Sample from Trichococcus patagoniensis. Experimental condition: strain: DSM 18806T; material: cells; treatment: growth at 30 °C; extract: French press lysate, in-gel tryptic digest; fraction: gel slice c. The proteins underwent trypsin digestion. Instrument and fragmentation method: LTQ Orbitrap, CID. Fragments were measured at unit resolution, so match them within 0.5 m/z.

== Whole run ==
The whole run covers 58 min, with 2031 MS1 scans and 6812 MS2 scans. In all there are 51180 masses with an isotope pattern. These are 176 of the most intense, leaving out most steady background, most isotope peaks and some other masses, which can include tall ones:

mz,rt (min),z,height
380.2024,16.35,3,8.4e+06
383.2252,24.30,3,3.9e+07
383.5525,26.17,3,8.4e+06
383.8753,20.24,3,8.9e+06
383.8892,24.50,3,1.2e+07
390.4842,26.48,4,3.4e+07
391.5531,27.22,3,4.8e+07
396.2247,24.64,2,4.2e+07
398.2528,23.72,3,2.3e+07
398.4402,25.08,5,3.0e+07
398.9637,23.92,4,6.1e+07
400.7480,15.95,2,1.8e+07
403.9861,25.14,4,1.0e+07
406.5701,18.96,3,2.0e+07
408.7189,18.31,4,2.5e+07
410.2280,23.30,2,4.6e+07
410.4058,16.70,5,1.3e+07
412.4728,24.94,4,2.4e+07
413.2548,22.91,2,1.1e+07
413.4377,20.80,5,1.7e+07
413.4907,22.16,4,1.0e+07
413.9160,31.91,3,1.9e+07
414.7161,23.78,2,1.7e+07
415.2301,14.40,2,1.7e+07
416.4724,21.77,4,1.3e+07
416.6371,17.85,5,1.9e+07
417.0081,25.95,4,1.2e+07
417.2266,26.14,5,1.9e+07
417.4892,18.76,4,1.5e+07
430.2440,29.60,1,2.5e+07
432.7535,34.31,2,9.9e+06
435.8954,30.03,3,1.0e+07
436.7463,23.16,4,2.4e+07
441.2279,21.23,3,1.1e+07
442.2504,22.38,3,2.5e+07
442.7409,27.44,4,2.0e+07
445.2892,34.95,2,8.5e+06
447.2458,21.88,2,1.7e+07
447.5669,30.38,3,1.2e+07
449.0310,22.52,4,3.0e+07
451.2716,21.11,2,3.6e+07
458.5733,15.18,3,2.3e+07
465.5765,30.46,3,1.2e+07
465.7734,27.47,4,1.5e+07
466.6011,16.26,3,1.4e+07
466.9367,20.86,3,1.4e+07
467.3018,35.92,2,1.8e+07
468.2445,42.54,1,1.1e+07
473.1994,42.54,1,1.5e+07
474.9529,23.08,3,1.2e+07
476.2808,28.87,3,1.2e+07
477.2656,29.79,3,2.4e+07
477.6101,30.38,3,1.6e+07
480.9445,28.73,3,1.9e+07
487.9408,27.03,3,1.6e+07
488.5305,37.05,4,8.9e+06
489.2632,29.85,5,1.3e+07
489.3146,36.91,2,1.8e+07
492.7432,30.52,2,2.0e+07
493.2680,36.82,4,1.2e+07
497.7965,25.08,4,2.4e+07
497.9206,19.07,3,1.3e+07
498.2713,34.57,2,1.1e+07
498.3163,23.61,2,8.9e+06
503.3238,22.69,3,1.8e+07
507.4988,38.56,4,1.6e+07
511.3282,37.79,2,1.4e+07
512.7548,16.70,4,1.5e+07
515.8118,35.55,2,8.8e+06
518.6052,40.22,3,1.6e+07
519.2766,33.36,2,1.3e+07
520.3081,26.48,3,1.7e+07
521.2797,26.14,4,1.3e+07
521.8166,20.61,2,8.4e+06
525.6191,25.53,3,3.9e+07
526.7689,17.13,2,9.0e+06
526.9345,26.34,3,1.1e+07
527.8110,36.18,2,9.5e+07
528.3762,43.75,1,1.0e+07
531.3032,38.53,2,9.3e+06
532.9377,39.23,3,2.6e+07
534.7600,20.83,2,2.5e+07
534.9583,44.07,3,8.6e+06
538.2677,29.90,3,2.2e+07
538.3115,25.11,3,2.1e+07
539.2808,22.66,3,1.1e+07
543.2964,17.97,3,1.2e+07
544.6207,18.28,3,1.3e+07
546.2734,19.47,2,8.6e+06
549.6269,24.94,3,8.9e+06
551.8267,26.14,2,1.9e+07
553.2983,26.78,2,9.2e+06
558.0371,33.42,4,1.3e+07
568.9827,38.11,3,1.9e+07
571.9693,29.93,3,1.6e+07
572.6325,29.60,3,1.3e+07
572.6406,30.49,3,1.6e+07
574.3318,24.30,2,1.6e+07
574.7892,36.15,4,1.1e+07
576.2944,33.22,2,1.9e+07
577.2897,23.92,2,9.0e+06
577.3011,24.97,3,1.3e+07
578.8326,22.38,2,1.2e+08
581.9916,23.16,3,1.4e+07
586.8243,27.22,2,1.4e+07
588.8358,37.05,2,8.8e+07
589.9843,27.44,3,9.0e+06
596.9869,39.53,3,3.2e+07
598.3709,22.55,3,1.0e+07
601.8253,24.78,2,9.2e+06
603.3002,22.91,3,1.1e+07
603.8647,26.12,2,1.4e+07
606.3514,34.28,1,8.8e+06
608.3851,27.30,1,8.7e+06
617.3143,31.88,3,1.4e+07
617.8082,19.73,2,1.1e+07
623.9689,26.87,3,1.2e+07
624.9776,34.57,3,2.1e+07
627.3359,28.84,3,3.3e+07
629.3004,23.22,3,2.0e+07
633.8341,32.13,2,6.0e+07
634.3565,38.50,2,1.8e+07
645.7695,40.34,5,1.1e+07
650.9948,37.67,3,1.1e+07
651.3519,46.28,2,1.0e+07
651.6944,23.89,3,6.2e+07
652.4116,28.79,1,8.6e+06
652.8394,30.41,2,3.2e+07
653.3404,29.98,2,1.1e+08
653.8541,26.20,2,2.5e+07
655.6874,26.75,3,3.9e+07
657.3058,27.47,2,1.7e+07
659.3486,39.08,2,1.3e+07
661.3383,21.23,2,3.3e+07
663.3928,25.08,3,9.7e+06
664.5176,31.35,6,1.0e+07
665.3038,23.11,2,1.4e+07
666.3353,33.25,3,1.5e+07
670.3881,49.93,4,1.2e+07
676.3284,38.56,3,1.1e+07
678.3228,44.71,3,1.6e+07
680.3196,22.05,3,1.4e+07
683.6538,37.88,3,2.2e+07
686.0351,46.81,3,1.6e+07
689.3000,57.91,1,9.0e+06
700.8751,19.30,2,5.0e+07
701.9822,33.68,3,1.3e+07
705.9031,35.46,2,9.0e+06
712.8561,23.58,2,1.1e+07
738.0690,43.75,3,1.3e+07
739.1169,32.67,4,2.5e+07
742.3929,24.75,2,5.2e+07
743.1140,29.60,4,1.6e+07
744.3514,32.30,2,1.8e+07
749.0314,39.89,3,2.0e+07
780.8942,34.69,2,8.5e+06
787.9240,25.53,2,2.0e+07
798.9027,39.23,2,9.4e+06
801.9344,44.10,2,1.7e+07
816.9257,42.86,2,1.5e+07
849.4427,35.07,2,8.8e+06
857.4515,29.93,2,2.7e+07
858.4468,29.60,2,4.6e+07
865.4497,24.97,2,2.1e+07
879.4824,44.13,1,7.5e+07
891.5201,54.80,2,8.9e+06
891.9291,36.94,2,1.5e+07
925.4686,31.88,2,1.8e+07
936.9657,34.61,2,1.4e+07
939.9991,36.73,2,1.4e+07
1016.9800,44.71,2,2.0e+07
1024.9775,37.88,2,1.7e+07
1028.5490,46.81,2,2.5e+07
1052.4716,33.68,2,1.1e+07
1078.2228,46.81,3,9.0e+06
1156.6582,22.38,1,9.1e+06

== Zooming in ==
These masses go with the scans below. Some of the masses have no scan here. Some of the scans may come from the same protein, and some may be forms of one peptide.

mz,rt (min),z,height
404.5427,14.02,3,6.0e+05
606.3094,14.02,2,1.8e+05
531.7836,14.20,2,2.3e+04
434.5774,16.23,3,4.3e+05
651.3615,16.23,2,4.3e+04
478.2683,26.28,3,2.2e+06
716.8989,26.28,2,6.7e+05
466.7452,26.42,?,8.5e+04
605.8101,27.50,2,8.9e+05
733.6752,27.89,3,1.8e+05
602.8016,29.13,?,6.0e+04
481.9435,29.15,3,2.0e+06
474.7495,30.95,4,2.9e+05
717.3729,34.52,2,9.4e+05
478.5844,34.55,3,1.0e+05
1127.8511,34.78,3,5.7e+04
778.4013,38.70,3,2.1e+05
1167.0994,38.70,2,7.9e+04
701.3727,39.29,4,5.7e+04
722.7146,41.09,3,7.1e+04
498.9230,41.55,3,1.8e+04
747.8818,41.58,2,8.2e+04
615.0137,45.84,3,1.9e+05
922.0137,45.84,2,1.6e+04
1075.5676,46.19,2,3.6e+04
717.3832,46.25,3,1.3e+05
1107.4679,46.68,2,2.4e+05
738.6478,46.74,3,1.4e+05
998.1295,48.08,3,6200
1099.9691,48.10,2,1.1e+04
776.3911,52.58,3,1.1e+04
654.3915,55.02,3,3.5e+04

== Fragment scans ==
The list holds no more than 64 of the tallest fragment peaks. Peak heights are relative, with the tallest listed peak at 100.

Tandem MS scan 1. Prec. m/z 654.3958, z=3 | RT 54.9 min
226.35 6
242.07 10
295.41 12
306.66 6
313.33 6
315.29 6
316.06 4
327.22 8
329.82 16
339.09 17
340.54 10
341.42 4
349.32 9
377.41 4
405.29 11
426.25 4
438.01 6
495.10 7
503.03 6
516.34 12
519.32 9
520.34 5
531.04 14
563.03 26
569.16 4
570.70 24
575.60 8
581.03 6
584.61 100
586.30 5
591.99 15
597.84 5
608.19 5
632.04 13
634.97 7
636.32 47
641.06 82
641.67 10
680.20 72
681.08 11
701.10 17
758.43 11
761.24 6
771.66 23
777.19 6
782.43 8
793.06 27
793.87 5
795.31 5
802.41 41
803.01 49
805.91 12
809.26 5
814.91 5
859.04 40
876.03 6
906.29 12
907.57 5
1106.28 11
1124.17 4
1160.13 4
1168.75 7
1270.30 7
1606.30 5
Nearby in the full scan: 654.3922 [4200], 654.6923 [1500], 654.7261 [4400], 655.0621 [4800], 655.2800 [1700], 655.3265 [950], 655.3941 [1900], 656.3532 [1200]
Assignments:
y6	680.20
y6 2+	340.54
y8 +LL	906.29
y10 2+ +SF	570.70
b11 2+	584.61
b12 2+ +L	641.06
b15 2+ +PLI	803.01
b16 2+ +L	859.04
y3-H2O	339.09
b11-H2O 2+	575.60
b12-H2O 2+	632.04
a3	242.07
y7 or a8	793.06
y6 isotope	681.08
What it could be:
1) IGVHPIM(ox)GSFLLPLILPK [good]

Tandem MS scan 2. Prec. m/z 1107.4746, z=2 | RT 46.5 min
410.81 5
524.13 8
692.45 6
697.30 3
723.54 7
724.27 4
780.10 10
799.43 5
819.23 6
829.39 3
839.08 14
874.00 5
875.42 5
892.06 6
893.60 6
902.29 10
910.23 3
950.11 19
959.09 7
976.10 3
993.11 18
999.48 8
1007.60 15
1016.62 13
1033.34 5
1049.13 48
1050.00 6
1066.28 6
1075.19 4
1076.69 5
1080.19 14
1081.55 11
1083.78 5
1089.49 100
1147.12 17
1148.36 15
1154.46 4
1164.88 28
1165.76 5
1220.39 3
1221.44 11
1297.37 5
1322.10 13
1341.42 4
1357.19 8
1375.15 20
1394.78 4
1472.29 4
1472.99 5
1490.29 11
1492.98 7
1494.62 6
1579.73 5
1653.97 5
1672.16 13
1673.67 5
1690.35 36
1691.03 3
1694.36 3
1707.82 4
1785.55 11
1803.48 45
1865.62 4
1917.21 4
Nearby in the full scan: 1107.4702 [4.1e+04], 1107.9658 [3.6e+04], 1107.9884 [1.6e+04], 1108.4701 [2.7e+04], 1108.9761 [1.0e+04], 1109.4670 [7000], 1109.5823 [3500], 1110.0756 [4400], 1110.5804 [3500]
Assignments:
y3 +NDY	410.81
y4 +L	524.13
y6 +SI	724.27
y7 +D	839.08
y9 +PL	1049.13
y11 +GD	1221.44
y17	1694.36
y19 +GN	1865.62
b11	892.06
b12 +T	993.11
b16	1375.15
b17 +D	1490.29
b19 +SI	1690.35
b20 +L	1803.48
b11-H2O	874.00
b12-NH3	976.10
b14-H2O	1147.12
b16-H2O	1357.19
b17-H2O	1472.29
b20-H2O	1785.55
What it could be:
1) M(ox)GGSGNGGSGNTGDPLDSILNDY [good]

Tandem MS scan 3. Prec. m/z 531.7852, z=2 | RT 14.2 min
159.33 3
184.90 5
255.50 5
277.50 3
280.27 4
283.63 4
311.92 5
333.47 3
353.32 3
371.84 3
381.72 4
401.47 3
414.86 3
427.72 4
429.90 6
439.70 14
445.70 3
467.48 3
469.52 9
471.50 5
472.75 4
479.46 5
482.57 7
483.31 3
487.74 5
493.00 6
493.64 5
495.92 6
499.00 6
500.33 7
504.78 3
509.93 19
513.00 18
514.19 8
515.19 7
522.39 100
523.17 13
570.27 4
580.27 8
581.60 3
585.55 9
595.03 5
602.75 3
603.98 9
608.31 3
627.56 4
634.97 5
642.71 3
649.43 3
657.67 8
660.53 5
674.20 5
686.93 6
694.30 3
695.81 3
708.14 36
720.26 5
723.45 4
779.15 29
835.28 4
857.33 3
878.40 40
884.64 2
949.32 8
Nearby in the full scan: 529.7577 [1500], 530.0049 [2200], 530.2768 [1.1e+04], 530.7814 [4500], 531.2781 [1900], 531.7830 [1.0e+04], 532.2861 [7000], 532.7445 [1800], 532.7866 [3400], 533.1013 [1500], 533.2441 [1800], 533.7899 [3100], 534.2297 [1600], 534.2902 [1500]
Assignments:
y4	493.00
y5 +S	580.27
y6 +Q	708.14
y7 +A	779.15
y8 +V	878.40
y8 2+	439.70
y9 +A	949.32
b2 +LA	184.90
b5 +VAQ	483.31
b6 +S	570.27
prec-H2O 2+	522.39
What it could be:
1) LAVAQSNTMK [firm]

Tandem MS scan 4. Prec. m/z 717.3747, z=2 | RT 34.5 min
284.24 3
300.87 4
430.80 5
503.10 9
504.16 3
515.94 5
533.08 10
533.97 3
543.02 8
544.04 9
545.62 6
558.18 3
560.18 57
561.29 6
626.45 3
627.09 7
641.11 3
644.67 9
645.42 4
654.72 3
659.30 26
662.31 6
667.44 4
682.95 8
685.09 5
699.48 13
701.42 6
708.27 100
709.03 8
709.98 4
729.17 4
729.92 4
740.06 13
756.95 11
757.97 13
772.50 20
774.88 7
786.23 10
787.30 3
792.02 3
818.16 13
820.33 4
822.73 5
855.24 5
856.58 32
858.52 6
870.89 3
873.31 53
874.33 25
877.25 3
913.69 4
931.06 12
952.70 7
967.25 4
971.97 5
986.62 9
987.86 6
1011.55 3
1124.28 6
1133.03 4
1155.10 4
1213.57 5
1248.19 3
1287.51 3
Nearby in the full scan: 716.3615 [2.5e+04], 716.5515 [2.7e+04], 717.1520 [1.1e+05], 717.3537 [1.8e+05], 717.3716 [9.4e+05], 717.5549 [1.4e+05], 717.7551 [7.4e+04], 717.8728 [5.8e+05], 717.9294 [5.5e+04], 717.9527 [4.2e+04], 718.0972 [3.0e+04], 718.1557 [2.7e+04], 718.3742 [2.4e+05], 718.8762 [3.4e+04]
Assignments:
y6	503.10
y7 +G	560.18
y8 +V	659.30
y9 +L	772.50
y10 +T	873.31
y11 +I	986.62
b3 +QGD	300.87
b6 +FIT	662.31
b5-NH3	544.04
b13-NH3	1213.57
a5	533.08
b5-H2O or y7-NH3	543.02
prec-H2O 2+	708.27
y6 isotope	504.16
What it could be:
1) QGDFITLVGGNGAGK [firm]

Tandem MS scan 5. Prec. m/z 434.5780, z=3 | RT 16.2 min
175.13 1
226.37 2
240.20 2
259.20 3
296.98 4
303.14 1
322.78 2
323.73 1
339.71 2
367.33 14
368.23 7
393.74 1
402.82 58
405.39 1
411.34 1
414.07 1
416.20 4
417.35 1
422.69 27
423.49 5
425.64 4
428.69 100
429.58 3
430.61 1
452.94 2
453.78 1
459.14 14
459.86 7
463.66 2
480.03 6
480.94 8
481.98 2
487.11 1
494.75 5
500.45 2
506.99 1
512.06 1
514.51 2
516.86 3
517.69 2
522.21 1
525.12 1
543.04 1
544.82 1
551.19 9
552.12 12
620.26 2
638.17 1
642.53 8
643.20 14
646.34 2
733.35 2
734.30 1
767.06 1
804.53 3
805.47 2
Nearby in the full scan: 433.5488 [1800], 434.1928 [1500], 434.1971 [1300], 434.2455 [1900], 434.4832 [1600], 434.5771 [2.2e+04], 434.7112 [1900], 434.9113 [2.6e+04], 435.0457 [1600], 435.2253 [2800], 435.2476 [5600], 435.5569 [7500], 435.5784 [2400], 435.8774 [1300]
Assignments:
y3 +LKR	416.20
y4 2+ +T	259.20
y6 +SE	733.35
y6 2+	367.33
y7 +A	804.53
y7 2+	402.82
y8 2+ +I	459.14
y9 2+ +A	494.75
b3-NH3	296.98
b6-H2O	551.19
y10 2+ or b6-NH3	552.12
prec-H2O 3+	428.69
y3 isotope	417.35
y6 isotope	734.30
What it could be:
1) QANAIASETLKR [firm]

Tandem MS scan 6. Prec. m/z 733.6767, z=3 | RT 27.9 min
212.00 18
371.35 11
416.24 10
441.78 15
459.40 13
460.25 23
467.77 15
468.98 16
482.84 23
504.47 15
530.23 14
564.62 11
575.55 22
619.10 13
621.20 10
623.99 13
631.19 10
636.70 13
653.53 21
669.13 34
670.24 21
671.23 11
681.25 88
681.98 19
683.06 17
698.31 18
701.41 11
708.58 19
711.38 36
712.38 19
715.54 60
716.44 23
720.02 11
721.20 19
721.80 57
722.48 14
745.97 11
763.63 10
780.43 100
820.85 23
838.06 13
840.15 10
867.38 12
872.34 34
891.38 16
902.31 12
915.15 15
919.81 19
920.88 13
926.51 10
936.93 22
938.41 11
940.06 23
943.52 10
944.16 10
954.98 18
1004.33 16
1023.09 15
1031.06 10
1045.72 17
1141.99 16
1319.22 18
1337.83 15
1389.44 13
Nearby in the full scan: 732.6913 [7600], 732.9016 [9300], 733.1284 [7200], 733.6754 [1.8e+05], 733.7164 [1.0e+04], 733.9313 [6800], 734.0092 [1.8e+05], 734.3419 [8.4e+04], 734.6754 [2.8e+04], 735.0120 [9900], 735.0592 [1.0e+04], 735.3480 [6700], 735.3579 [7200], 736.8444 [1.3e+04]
Assignments:
y10 2+	575.55
y12 2+ +PD	681.25
y14 2+ +VV	780.43
y13-H2O 2+	721.80
b4-NH3	460.25
b17-H2O 2+	940.06
a6	711.38
What it could be:
1) QYQGYVVPDSFTHGTSEQR [tentative]

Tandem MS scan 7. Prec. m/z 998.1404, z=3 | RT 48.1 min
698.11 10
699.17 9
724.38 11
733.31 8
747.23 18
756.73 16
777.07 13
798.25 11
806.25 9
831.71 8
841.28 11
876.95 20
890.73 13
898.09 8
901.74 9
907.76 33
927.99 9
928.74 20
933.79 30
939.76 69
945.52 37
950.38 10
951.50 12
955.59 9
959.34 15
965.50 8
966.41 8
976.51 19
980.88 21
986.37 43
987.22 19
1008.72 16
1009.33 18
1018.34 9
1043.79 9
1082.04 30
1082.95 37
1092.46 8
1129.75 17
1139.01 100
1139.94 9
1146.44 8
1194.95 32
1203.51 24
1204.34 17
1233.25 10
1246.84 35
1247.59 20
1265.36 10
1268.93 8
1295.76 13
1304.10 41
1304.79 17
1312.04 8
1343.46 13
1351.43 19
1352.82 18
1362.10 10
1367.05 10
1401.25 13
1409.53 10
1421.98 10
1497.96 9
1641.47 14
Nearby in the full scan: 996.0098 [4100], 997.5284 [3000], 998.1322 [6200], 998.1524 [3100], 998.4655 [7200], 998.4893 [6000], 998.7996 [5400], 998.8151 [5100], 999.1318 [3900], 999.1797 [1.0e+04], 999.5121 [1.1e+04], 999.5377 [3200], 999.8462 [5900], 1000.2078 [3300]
Assignments:
y11	1351.43
y12 2+ +I	733.31
y15 2+ +C(cam)YN	951.50
y16 2+ +D	1009.33
y17 2+ +M(ox)	1082.95
y18 2+ +L	1139.01
y19 2+ +E	1203.51
y20 2+ +S	1246.84
y20 3+	831.71
y21 2+ +N	1304.10
y22 3+ +N	907.76
y23 3+ +L	945.52
b14	1641.47
b24 2+	1409.53
b9-NH3	959.34
b16 2+ or b9	976.51
What it could be:
1) SALNNSELM(ox)DC(cam)YNIFYIETSVVHTR [firm]

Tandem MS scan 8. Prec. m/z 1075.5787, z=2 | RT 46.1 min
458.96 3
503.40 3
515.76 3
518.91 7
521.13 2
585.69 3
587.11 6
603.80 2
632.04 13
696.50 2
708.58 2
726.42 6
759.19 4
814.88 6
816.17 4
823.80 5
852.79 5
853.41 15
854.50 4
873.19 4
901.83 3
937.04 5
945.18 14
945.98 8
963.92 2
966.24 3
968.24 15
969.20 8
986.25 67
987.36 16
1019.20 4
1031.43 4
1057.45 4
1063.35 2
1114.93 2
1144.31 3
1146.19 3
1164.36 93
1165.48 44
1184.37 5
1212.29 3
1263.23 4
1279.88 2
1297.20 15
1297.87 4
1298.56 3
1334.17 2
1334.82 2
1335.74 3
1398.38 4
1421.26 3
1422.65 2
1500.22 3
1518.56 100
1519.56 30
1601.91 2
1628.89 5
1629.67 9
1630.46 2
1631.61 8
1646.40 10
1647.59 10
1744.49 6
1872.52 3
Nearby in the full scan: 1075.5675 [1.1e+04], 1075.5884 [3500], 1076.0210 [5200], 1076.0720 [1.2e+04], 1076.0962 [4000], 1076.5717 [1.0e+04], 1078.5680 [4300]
Assignments:
y5	518.91
y8 +GNY	853.41
y9 +I	966.24
y11 +PT	1164.36
y15	1518.56
y16 +Q	1646.40
y16 2+	823.80
y18 2+ +GV	901.83
y19 2+ +S	945.18
b6	632.04
b8 +PS	816.17
b9 +G	873.19
b10 +I	986.25
b12 +PT	1184.37
b16	1631.61
b17 +I	1744.49
y16-NH3	1629.67
b10-H2O	968.24
y8 isotope	854.50
b10 isotope	987.36
y11 isotope	1165.48
y15 isotope	1519.56
y16 isotope	1647.59
What it could be:
1) IFSGVQPSGIPTIGNYIGAMK [firm]

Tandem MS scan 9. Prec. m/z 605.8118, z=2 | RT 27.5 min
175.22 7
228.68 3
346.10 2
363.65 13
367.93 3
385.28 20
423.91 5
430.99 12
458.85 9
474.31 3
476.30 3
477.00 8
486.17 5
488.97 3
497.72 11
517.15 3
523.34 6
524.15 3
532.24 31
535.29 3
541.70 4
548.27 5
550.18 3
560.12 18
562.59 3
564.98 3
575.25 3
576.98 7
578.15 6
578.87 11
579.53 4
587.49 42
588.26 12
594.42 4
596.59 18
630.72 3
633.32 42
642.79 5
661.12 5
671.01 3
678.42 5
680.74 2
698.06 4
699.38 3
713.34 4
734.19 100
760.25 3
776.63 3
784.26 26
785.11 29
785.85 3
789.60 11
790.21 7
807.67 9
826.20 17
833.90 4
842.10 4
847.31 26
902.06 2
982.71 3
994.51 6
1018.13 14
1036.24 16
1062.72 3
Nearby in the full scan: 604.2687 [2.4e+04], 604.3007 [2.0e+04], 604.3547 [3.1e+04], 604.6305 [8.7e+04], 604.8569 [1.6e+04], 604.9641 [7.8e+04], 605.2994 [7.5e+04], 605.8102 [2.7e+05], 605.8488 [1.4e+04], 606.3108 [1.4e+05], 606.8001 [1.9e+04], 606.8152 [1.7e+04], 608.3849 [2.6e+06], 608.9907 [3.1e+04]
Assignments:
y3 +PIR	385.28
y4 +M(ox)	532.24
y5 +T	633.32
y6 +T	734.19
y7 +I	847.31
y8 +F	994.51
y8 2+	497.72
b4	477.00
b7 +TTM(ox)	826.20
b9 +PI	1036.24
b3-H2O	346.10
b5-H2O	560.12
b6-H2O	661.12
a5	550.18
prec-H2O 2+	596.59
What it could be:
1) ESFITTM(ox)PIR [firm]

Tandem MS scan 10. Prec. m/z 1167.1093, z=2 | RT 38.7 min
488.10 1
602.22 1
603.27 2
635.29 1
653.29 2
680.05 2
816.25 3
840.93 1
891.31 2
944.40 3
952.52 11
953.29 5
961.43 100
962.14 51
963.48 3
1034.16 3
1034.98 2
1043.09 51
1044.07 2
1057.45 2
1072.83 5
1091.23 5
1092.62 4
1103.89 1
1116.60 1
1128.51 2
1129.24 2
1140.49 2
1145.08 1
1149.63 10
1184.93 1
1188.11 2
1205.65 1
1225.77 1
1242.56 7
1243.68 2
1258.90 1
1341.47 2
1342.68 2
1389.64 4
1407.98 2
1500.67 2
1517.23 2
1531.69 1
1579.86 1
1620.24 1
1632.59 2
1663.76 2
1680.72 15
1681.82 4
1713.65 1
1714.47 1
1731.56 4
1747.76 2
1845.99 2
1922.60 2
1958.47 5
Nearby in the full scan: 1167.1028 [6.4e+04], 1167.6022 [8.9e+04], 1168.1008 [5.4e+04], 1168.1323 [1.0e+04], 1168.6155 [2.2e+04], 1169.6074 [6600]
Assignments:
y5	602.22
y7 +DV	816.25
y8 +Q	944.40
y9 +L	1057.45
y10 +A	1128.51
y11 +N	1242.56
y15	1680.72
y18 2+ +PGS	961.43
y19 2+ +Y	1043.09
b10	1091.23
b13 +NAL	1389.64
b15 +QD	1632.59
b16 +V	1731.56
y15-NH3	1663.76
y18-H2O 2+	952.52
b16-H2O	1713.65
y11 isotope	1243.68
y15 isotope	1681.82
b16-H2O isotope	1714.47
What it could be:
1) TFYPGSPNQVNALQDVNLTVR [firm]

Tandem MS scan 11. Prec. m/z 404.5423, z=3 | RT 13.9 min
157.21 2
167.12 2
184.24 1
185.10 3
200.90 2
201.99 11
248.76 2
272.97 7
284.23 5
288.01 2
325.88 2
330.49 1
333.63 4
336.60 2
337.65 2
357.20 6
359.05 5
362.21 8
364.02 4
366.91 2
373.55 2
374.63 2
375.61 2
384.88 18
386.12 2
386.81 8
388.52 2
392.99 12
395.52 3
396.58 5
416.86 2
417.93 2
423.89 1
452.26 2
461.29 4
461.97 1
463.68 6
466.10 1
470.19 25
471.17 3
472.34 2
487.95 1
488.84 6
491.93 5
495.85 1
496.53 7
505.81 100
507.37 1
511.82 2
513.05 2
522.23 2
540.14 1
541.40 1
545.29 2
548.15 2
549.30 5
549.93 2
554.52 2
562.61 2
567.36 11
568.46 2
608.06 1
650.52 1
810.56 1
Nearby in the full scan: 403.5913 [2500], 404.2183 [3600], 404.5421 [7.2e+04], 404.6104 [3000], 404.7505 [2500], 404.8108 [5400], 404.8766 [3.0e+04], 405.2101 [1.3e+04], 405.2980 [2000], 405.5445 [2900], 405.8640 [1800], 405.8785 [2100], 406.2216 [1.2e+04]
Assignments:
y3 +AIR	359.05
y5 +AH	567.36
y5 2+	284.23
y6 2+ +V	333.63
y7 2+ +G	362.21
y9 2+ +ES	470.19
y10 2+ +A	505.81
y11 2+ +N	562.61
b2 +SN	201.99
b3 +A	272.97
y5-H2O	549.30
b4-NH3	384.88
y5 isotope	568.46
What it could be:
1) SNAESGVAHAIR [firm]

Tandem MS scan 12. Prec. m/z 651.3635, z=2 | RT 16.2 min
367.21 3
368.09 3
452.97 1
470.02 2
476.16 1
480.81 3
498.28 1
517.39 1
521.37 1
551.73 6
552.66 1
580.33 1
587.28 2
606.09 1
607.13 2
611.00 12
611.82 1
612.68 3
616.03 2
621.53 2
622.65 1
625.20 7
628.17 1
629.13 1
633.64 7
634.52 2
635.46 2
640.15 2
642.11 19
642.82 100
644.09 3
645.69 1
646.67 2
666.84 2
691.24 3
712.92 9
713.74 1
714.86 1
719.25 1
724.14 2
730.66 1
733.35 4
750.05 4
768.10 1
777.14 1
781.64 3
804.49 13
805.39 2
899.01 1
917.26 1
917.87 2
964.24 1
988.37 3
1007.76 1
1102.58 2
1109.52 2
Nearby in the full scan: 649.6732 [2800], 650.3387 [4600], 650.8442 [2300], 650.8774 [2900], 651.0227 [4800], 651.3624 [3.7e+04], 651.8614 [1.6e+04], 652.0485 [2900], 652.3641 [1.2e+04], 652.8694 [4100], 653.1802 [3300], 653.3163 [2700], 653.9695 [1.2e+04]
Assignments:
y6	733.35
y7 +A	804.49
y9 +AI	988.37
y10 +N	1102.58
y10 2+	551.73
y11 2+ +A	587.28
prec-H2O 2+	642.11
y7 isotope	805.39
What it could be:
1) QANAIASETLKR [firm]

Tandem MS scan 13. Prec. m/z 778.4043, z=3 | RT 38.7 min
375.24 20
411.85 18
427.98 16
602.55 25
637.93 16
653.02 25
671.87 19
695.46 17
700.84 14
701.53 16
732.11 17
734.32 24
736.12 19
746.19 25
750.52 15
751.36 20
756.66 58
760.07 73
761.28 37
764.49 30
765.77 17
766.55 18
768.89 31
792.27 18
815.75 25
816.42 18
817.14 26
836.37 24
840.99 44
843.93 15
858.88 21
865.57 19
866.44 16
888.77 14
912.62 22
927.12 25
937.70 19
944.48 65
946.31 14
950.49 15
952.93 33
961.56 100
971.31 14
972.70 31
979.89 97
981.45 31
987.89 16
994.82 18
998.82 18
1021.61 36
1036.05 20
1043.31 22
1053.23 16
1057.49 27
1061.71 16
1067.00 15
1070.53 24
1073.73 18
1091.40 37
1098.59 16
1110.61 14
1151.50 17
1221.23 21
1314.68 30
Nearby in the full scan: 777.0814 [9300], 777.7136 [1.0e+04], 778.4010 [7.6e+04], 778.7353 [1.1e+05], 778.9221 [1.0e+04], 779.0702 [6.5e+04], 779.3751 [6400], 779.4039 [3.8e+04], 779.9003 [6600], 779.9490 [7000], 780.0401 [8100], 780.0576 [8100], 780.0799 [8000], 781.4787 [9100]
The same neutral mass as scan 10, at another charge and at about the same time. The peaks in common include that scan's b10, y7, y8, y9, y18 2+ and y19 2+.
Assignments:
y3 +TVR	375.24
y6 +VNL	701.53
y7 +D	816.42
y8 +Q	944.48
y9 +L	1057.49
y14 2+	792.27
y15 2+ +P	840.99
y18 2+ +PGS	961.56
y19 2+ +Y	1043.31
b6	653.02
b10	1091.40
b13 2+ +NAL	695.46
b15 2+ +QD	817.14
b18 2+ +VNL	979.89
b19-H2O 2+	1021.61
What it could be:
1) TFYPGSPNQVNALQDVNLTVR [firm]

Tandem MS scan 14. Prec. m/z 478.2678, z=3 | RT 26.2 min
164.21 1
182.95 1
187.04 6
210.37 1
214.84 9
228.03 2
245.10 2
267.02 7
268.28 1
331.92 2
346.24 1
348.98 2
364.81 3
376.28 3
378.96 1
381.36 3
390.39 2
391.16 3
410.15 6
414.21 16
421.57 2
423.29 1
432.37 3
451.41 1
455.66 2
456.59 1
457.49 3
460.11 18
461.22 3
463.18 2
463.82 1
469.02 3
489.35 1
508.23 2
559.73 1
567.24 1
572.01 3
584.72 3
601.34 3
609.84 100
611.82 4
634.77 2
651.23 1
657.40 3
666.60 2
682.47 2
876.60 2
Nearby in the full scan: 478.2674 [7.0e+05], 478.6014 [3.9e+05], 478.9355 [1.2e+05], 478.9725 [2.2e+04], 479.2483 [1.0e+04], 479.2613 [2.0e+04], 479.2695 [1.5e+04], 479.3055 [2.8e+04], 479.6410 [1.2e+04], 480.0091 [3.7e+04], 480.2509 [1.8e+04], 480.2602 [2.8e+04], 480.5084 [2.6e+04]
Assignments:
y3 +QTK	376.28
y10 2+	609.84
b2 +TI	214.84
y11-H2O 2+	657.40
a2	187.04
What it could be:
1) TITKLEEELQTK [good]

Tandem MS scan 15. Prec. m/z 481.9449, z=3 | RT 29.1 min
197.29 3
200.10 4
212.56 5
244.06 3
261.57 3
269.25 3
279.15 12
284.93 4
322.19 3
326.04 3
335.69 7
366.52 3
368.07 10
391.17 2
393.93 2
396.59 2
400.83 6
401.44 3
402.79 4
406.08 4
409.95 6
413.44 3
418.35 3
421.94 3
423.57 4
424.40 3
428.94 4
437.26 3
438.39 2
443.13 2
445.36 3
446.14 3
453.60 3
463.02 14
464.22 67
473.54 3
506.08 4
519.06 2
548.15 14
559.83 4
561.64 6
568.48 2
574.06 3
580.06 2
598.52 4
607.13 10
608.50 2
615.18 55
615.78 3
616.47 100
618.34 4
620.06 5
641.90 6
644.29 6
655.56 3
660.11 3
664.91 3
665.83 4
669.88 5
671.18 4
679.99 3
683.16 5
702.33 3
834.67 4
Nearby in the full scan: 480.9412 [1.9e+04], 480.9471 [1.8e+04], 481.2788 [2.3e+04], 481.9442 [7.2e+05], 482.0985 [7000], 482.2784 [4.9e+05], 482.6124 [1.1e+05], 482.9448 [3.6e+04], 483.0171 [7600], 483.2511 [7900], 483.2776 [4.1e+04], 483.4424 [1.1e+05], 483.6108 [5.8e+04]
Assignments:
y11 2+	616.47
y11-H2O 2+	607.13
What it could be:
1) IVLC(cam)TGRPFPGVK [firm]

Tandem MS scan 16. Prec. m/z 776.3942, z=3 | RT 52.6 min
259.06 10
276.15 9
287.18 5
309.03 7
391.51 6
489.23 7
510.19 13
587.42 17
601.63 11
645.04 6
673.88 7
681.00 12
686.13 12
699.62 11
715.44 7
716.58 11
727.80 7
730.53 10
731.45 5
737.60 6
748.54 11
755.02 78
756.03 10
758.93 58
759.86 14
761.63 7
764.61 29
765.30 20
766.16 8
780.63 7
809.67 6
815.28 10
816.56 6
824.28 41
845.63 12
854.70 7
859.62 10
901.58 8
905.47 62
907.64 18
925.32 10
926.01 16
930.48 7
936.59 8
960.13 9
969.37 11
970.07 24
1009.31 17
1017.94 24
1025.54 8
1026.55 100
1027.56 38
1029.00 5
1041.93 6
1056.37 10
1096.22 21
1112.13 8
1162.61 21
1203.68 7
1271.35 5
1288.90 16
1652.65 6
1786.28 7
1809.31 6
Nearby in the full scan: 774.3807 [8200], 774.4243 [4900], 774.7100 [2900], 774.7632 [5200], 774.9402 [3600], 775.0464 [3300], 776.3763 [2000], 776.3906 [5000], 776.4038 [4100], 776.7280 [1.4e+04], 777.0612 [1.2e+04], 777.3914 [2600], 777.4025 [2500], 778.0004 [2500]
Assignments:
y4	489.23
y6 +LI	715.44
y7 +T	816.56
y14 2+	824.28
y15 2+ +Y	905.47
y16 2+ +Q	969.37
y17 2+ +N	1026.55
b2 +M(ox)Q	276.15
b7	925.32
b8 +M	1056.37
b11 2+ +VNE	699.62
b2-NH3	259.06
b17-H2O 2+	1025.54
What it could be:
1) M(ox)QNQYEDMVNELTLITKLK [firm]

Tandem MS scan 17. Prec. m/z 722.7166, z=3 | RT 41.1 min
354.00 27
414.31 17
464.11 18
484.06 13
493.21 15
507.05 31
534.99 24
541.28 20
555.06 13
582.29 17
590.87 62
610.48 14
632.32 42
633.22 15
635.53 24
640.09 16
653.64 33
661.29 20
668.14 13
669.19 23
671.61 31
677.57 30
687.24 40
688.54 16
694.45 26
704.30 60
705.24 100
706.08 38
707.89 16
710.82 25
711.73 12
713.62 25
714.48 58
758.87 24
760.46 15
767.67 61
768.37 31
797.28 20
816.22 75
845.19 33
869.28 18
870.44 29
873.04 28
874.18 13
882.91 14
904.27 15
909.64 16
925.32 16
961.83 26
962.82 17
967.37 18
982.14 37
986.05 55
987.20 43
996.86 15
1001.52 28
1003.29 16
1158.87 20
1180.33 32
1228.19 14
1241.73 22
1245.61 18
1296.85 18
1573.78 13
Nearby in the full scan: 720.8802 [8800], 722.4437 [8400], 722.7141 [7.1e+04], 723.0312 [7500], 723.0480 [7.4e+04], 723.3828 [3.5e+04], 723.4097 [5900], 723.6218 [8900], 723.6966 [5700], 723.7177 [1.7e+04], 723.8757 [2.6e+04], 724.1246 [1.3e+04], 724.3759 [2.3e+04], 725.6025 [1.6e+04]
Compared with scan 8, the neutral mass is about 15.99 Da heavier. Shared peaks include that scan's b10. Moved by the same mass, divided by the ion's charge: that scan's y5 to 534.99, y8 to 869.28, y9 to 982.14, y11 to 1180.33, y18 2+ to 909.64.
Assignments:
y5	534.99
y8 +GNY	869.28
y9 +I	982.14
y11 +PT	1180.33
y11 2+	590.87
y15 2+	767.67
y18 2+ +GVQ	909.64
b10	986.05
b14 2+	677.57
b13-H2O 2+	640.09
b20-H2O 2+	1001.52
b8 or b16 2+	816.22
b9 or b17 2+	873.04
b10 isotope	987.20
What it could be:
1) IFSGVQPSGIPTIGNYIGAM(ox)K [good]

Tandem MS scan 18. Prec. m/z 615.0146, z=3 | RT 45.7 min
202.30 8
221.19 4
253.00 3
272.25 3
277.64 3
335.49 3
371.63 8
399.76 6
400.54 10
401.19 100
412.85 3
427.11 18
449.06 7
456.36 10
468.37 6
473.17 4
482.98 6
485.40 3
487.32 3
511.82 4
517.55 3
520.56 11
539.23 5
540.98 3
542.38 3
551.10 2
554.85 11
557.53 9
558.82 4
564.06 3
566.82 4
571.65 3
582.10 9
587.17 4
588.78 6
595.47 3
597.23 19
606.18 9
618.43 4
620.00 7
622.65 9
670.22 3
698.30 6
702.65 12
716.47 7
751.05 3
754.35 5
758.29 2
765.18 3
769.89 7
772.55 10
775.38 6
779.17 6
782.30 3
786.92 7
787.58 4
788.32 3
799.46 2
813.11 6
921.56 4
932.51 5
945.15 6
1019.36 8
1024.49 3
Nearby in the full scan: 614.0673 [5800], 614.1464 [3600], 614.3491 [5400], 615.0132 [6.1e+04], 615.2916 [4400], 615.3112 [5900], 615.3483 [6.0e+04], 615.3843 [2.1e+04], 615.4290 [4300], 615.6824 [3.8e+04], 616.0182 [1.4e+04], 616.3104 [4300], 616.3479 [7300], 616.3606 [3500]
Assignments:
b3 +KIE	371.63
b4 +W	557.53
b9 2+	520.56
b7 2+ or y4-NH3	456.36
What it could be:
1) KIEWLQIGAIAM(ox)QGLR [good]

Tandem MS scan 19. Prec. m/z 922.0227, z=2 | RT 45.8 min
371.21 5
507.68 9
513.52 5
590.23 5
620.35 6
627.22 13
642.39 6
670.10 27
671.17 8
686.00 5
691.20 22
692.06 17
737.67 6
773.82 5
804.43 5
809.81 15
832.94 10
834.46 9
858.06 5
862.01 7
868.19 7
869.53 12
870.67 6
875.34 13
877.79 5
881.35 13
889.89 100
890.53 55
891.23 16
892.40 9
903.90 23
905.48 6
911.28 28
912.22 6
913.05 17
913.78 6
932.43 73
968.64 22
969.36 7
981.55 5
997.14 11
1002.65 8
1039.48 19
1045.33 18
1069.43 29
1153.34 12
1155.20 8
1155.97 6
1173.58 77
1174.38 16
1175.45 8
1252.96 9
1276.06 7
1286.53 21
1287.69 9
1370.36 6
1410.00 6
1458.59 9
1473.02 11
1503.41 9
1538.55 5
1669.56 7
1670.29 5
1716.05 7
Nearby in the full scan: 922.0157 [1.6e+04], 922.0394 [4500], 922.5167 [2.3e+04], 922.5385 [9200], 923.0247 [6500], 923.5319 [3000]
Assignments:
y5	620.35
y6 +A	691.20
y7 +I	804.43
y8 +A	875.34
y9 +G	932.43
y10 +I	1045.33
y11 +Q	1173.58
y12 +L	1286.53
y15 2+ +IEW	858.06
b3 +KIE	371.21
b5 +WL	670.10
b7 +QI	911.28
b8 +G	968.64
b9 +A	1039.48
b14-NH3	1538.55
a5	642.39
prec-H2O 2+	913.05
b5 isotope	671.17
b7 isotope	912.22
y11 isotope	1174.38
y12 isotope	1287.69
What it could be:
1) KIEWLQIGAIAM(ox)QGLR [firm]

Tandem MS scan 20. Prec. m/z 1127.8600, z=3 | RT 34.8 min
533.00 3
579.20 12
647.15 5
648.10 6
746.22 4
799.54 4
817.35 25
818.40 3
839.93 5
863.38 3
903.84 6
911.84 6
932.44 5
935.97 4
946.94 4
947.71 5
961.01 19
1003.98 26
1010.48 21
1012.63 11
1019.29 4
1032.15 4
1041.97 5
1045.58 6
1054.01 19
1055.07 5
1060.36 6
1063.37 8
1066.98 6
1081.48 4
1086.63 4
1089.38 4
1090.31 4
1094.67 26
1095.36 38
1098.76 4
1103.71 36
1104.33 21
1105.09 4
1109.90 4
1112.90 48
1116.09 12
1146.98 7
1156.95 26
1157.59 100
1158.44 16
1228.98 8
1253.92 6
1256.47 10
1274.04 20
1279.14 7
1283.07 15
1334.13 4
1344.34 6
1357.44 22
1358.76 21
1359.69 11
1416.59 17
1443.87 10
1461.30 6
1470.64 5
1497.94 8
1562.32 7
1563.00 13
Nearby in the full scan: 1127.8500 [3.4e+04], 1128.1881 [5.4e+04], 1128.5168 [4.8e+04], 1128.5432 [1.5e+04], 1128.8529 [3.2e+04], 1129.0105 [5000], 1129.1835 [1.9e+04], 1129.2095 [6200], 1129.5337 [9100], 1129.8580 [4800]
Assignments:
y7	817.35
y8 +D	932.44
y9 +Q	1060.36
y10 +P	1157.59
y10 2+	579.20
y11 +V	1256.47
y12 +T	1357.44
y13 +I	1470.64
y15 2+ +HA	839.93
y16 2+ +Q	903.84
y17 2+ +N	961.01
y18 2+ +V	1010.48
y19 2+ +I	1066.98
y20 2+ +C(cam)	1146.98
y22 2+ +TY	1279.14
y24 2+ +DC(cam)	1416.59
y26 2+ +EY	1563.00
b8	1089.38
b11 +C(cam)IV	1461.30
b16 2+	1012.63
b17 2+ +T	1063.37
b18 2+ +V	1112.90
b21 2+ +PQD	1283.07
b4-NH3	533.00
b5-H2O	647.15
b5-NH3	648.10
b10-H2O	1344.34
b16-H2O 2+	1003.98
b18-H2O 2+	1103.71
b21-H2O 2+	1274.04
y7 isotope	818.40
y10 isotope	1158.44
What it could be:
1) QEEYDC(cam)TYC(cam)IVNQHAITVPQDPTTLTER [firm]

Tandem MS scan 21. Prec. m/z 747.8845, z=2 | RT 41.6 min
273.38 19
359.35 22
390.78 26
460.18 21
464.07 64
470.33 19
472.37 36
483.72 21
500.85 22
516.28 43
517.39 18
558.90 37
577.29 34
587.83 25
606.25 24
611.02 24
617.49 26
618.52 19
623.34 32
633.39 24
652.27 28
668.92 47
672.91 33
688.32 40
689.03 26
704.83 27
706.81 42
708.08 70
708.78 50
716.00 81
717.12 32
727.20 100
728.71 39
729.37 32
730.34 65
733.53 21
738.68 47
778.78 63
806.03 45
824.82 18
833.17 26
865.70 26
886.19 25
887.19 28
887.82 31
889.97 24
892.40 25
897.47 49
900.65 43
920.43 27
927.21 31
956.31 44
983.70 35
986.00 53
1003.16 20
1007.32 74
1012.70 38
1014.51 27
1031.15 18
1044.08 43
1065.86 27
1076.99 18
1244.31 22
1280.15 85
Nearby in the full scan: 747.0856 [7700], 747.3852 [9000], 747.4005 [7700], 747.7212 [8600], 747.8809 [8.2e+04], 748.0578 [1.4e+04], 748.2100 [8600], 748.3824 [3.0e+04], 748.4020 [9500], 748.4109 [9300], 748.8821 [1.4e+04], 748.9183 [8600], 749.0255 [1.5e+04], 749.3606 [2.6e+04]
Assignments:
y4	464.07
y5 +I	577.29
y6 +M	708.08
y8 +LA	892.40
y9 +D	1007.32
y12 +SSV	1280.15
b7	716.00
b10 +AMI	1031.15
a5	460.18
prec-H2O 2+	738.68
b7 isotope	717.12
What it could be:
1) TLSSVDLAMIDMAK [firm]

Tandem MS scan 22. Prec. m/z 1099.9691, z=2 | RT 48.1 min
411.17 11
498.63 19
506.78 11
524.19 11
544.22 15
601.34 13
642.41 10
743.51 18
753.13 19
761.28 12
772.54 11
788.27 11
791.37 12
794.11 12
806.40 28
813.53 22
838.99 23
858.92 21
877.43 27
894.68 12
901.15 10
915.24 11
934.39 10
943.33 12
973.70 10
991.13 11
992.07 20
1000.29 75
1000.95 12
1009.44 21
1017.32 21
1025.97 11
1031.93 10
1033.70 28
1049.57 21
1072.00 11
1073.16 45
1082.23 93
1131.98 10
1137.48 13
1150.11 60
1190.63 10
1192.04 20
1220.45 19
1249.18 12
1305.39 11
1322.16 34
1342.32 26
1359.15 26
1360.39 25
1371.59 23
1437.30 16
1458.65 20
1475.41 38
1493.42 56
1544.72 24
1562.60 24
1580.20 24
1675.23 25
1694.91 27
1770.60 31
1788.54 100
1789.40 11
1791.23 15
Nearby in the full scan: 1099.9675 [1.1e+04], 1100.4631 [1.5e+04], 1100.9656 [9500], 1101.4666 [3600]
Against scan 2, this peptide measures about 15.01 Da lighter. Recurring here: scan 2's y3, y4 and y9. Shifted by that mass: that scan's b17 to 1475.41, b20 to 1788.54.
Assignments:
y3 +NDY	411.17
y4 +L	524.19
y9	1049.57
y12 +TGD	1322.16
y14 +GN	1493.42
b14	1150.11
b17 +PLD	1475.41
b20 +SIL	1788.54
y12-NH3	1305.39
b13-H2O	1017.32
b16-H2O	1342.32
b20-H2O	1770.60
b18 or y15-H2O	1562.60
b20 isotope	1789.40
What it could be:
1) MGGSGN(deam)GGSGNTGDPLDSILNDY [tentative]
2) MGGSGNGGSGN(deam)TGDPLDSILNDY [speculative]

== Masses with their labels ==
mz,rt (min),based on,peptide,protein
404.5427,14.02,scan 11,SNAESGVAHAIR,Sugar-phosphatase (A0A2T5IF16)
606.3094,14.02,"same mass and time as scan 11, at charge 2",SNAESGVAHAIR,Sugar-phosphatase (A0A2T5IF16)
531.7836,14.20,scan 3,LAVAQSNTMK,Glycerol dehydrogenase (A0A2T5INH3)
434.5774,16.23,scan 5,QANAIASETLKR,trpS
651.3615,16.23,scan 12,QANAIASETLKR,trpS
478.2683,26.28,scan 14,TITKLEEELQTK,LysR family transcriptional regulator (A0A2T5I9I6)
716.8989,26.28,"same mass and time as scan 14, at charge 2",TITKLEEELQTK,LysR family transcriptional regulator (A0A2T5I9I6)
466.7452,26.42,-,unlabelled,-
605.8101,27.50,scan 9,ESFITTM(ox)PIR,Sugar-phosphatase (A0A2T5IF16)
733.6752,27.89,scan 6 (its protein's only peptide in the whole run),QYQGYVVPDSFTHGTSEQR (uncertain),"Metalloprotease (A0A2T5IM26), if the peptide is right (rests on one peptide)"
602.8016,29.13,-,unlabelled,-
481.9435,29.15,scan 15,IVLC(cam)TGRPFPGVK,Sugar-phosphatase (A0A2T5IF16)
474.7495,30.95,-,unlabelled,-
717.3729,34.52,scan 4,QGDFITLVGGNGAGK,Putative ABC transport system ATP-binding protein (A0A2T5IL53)
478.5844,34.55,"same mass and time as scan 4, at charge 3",QGDFITLVGGNGAGK,Putative ABC transport system ATP-binding protein (A0A2T5IL53)
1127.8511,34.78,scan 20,QEEYDC(cam)TYC(cam)IVNQHAITVPQDPTTLTER,trpS
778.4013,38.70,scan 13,TFYPGSPNQVNALQDVNLTVR,Putative ABC transport system ATP-binding protein (A0A2T5IL53)
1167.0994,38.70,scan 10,TFYPGSPNQVNALQDVNLTVR,Putative ABC transport system ATP-binding protein (A0A2T5IL53)
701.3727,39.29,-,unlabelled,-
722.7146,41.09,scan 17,IFSGVQPSGIPTIGNYIGAM(ox)K,trpS
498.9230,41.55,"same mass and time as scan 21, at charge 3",TLSSVDLAMIDMAK,LysR family transcriptional regulator (A0A2T5I9I6)
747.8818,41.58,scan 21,TLSSVDLAMIDMAK,LysR family transcriptional regulator (A0A2T5I9I6)
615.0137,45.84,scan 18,KIEWLQIGAIAM(ox)QGLR,PTS system mannose-specific IIC component (A0A2T5IL07)
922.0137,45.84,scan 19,KIEWLQIGAIAM(ox)QGLR,PTS system mannose-specific IIC component (A0A2T5IL07)
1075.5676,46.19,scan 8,IFSGVQPSGIPTIGNYIGAMK,trpS
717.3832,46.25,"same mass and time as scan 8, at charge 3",IFSGVQPSGIPTIGNYIGAMK,trpS
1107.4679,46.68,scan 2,M(ox)GGSGNGGSGNTGDPLDSILNDY,PTS system mannose-specific IIC component (A0A2T5IL07)
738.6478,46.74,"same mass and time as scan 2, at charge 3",M(ox)GGSGNGGSGNTGDPLDSILNDY,PTS system mannose-specific IIC component (A0A2T5IL07)
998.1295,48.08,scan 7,SALNNSELM(ox)DC(cam)YNIFYIETSVVHTR,LysR family transcriptional regulator (A0A2T5I9I6)
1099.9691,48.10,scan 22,MGGSGN(deam)GGSGNTGDPLDSILNDY (uncertain),"PTS system mannose-specific IIC component (A0A2T5IL07), if the peptide is right"
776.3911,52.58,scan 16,M(ox)QNQYEDMVNELTLITKLK,LysR family transcriptional regulator (A0A2T5I9I6)
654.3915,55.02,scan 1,IGVHPIM(ox)GSFLLPLILPK,LysR family transcriptional regulator (A0A2T5I9I6)

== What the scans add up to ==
- Scans 1, 7, 14, 16 and 21: 5 peptides of LysR family transcriptional regulator (C8U37_12821, A0A2T5I9I6). These scans cover residues 37-48, 73-91, 97-114, 252-276 and 286-299 of its 309 residues.
- Scans 2, 18 and 19: 2 peptides of PTS system mannose-specific IIC component (C8U37_10882, A0A2T5IL07). These scans cover residues 136-151 and 244-266 of its 266 residues. Scan 22 may belong here too.
- Scans 4, 10 and 13: 2 peptides of Putative ABC transport system ATP-binding protein (C8U37_108101, A0A2T5IL53). These scans cover residues 16-51 of its 264 residues.
- Scans 5, 8, 12, 17 and 20: 3 peptides of Tryptophan--tRNA ligase (trpS, A0A2T5IQZ5). These scans cover residues 5-25, 31-58 and 310-321 of its 330 residues.
- Scans 9, 11 and 15: 3 peptides of Sugar-phosphatase (C8U37_11727, A0A2T5IF16). These scans cover residues 39-51, 129-138 and 254-265 of its 270 residues.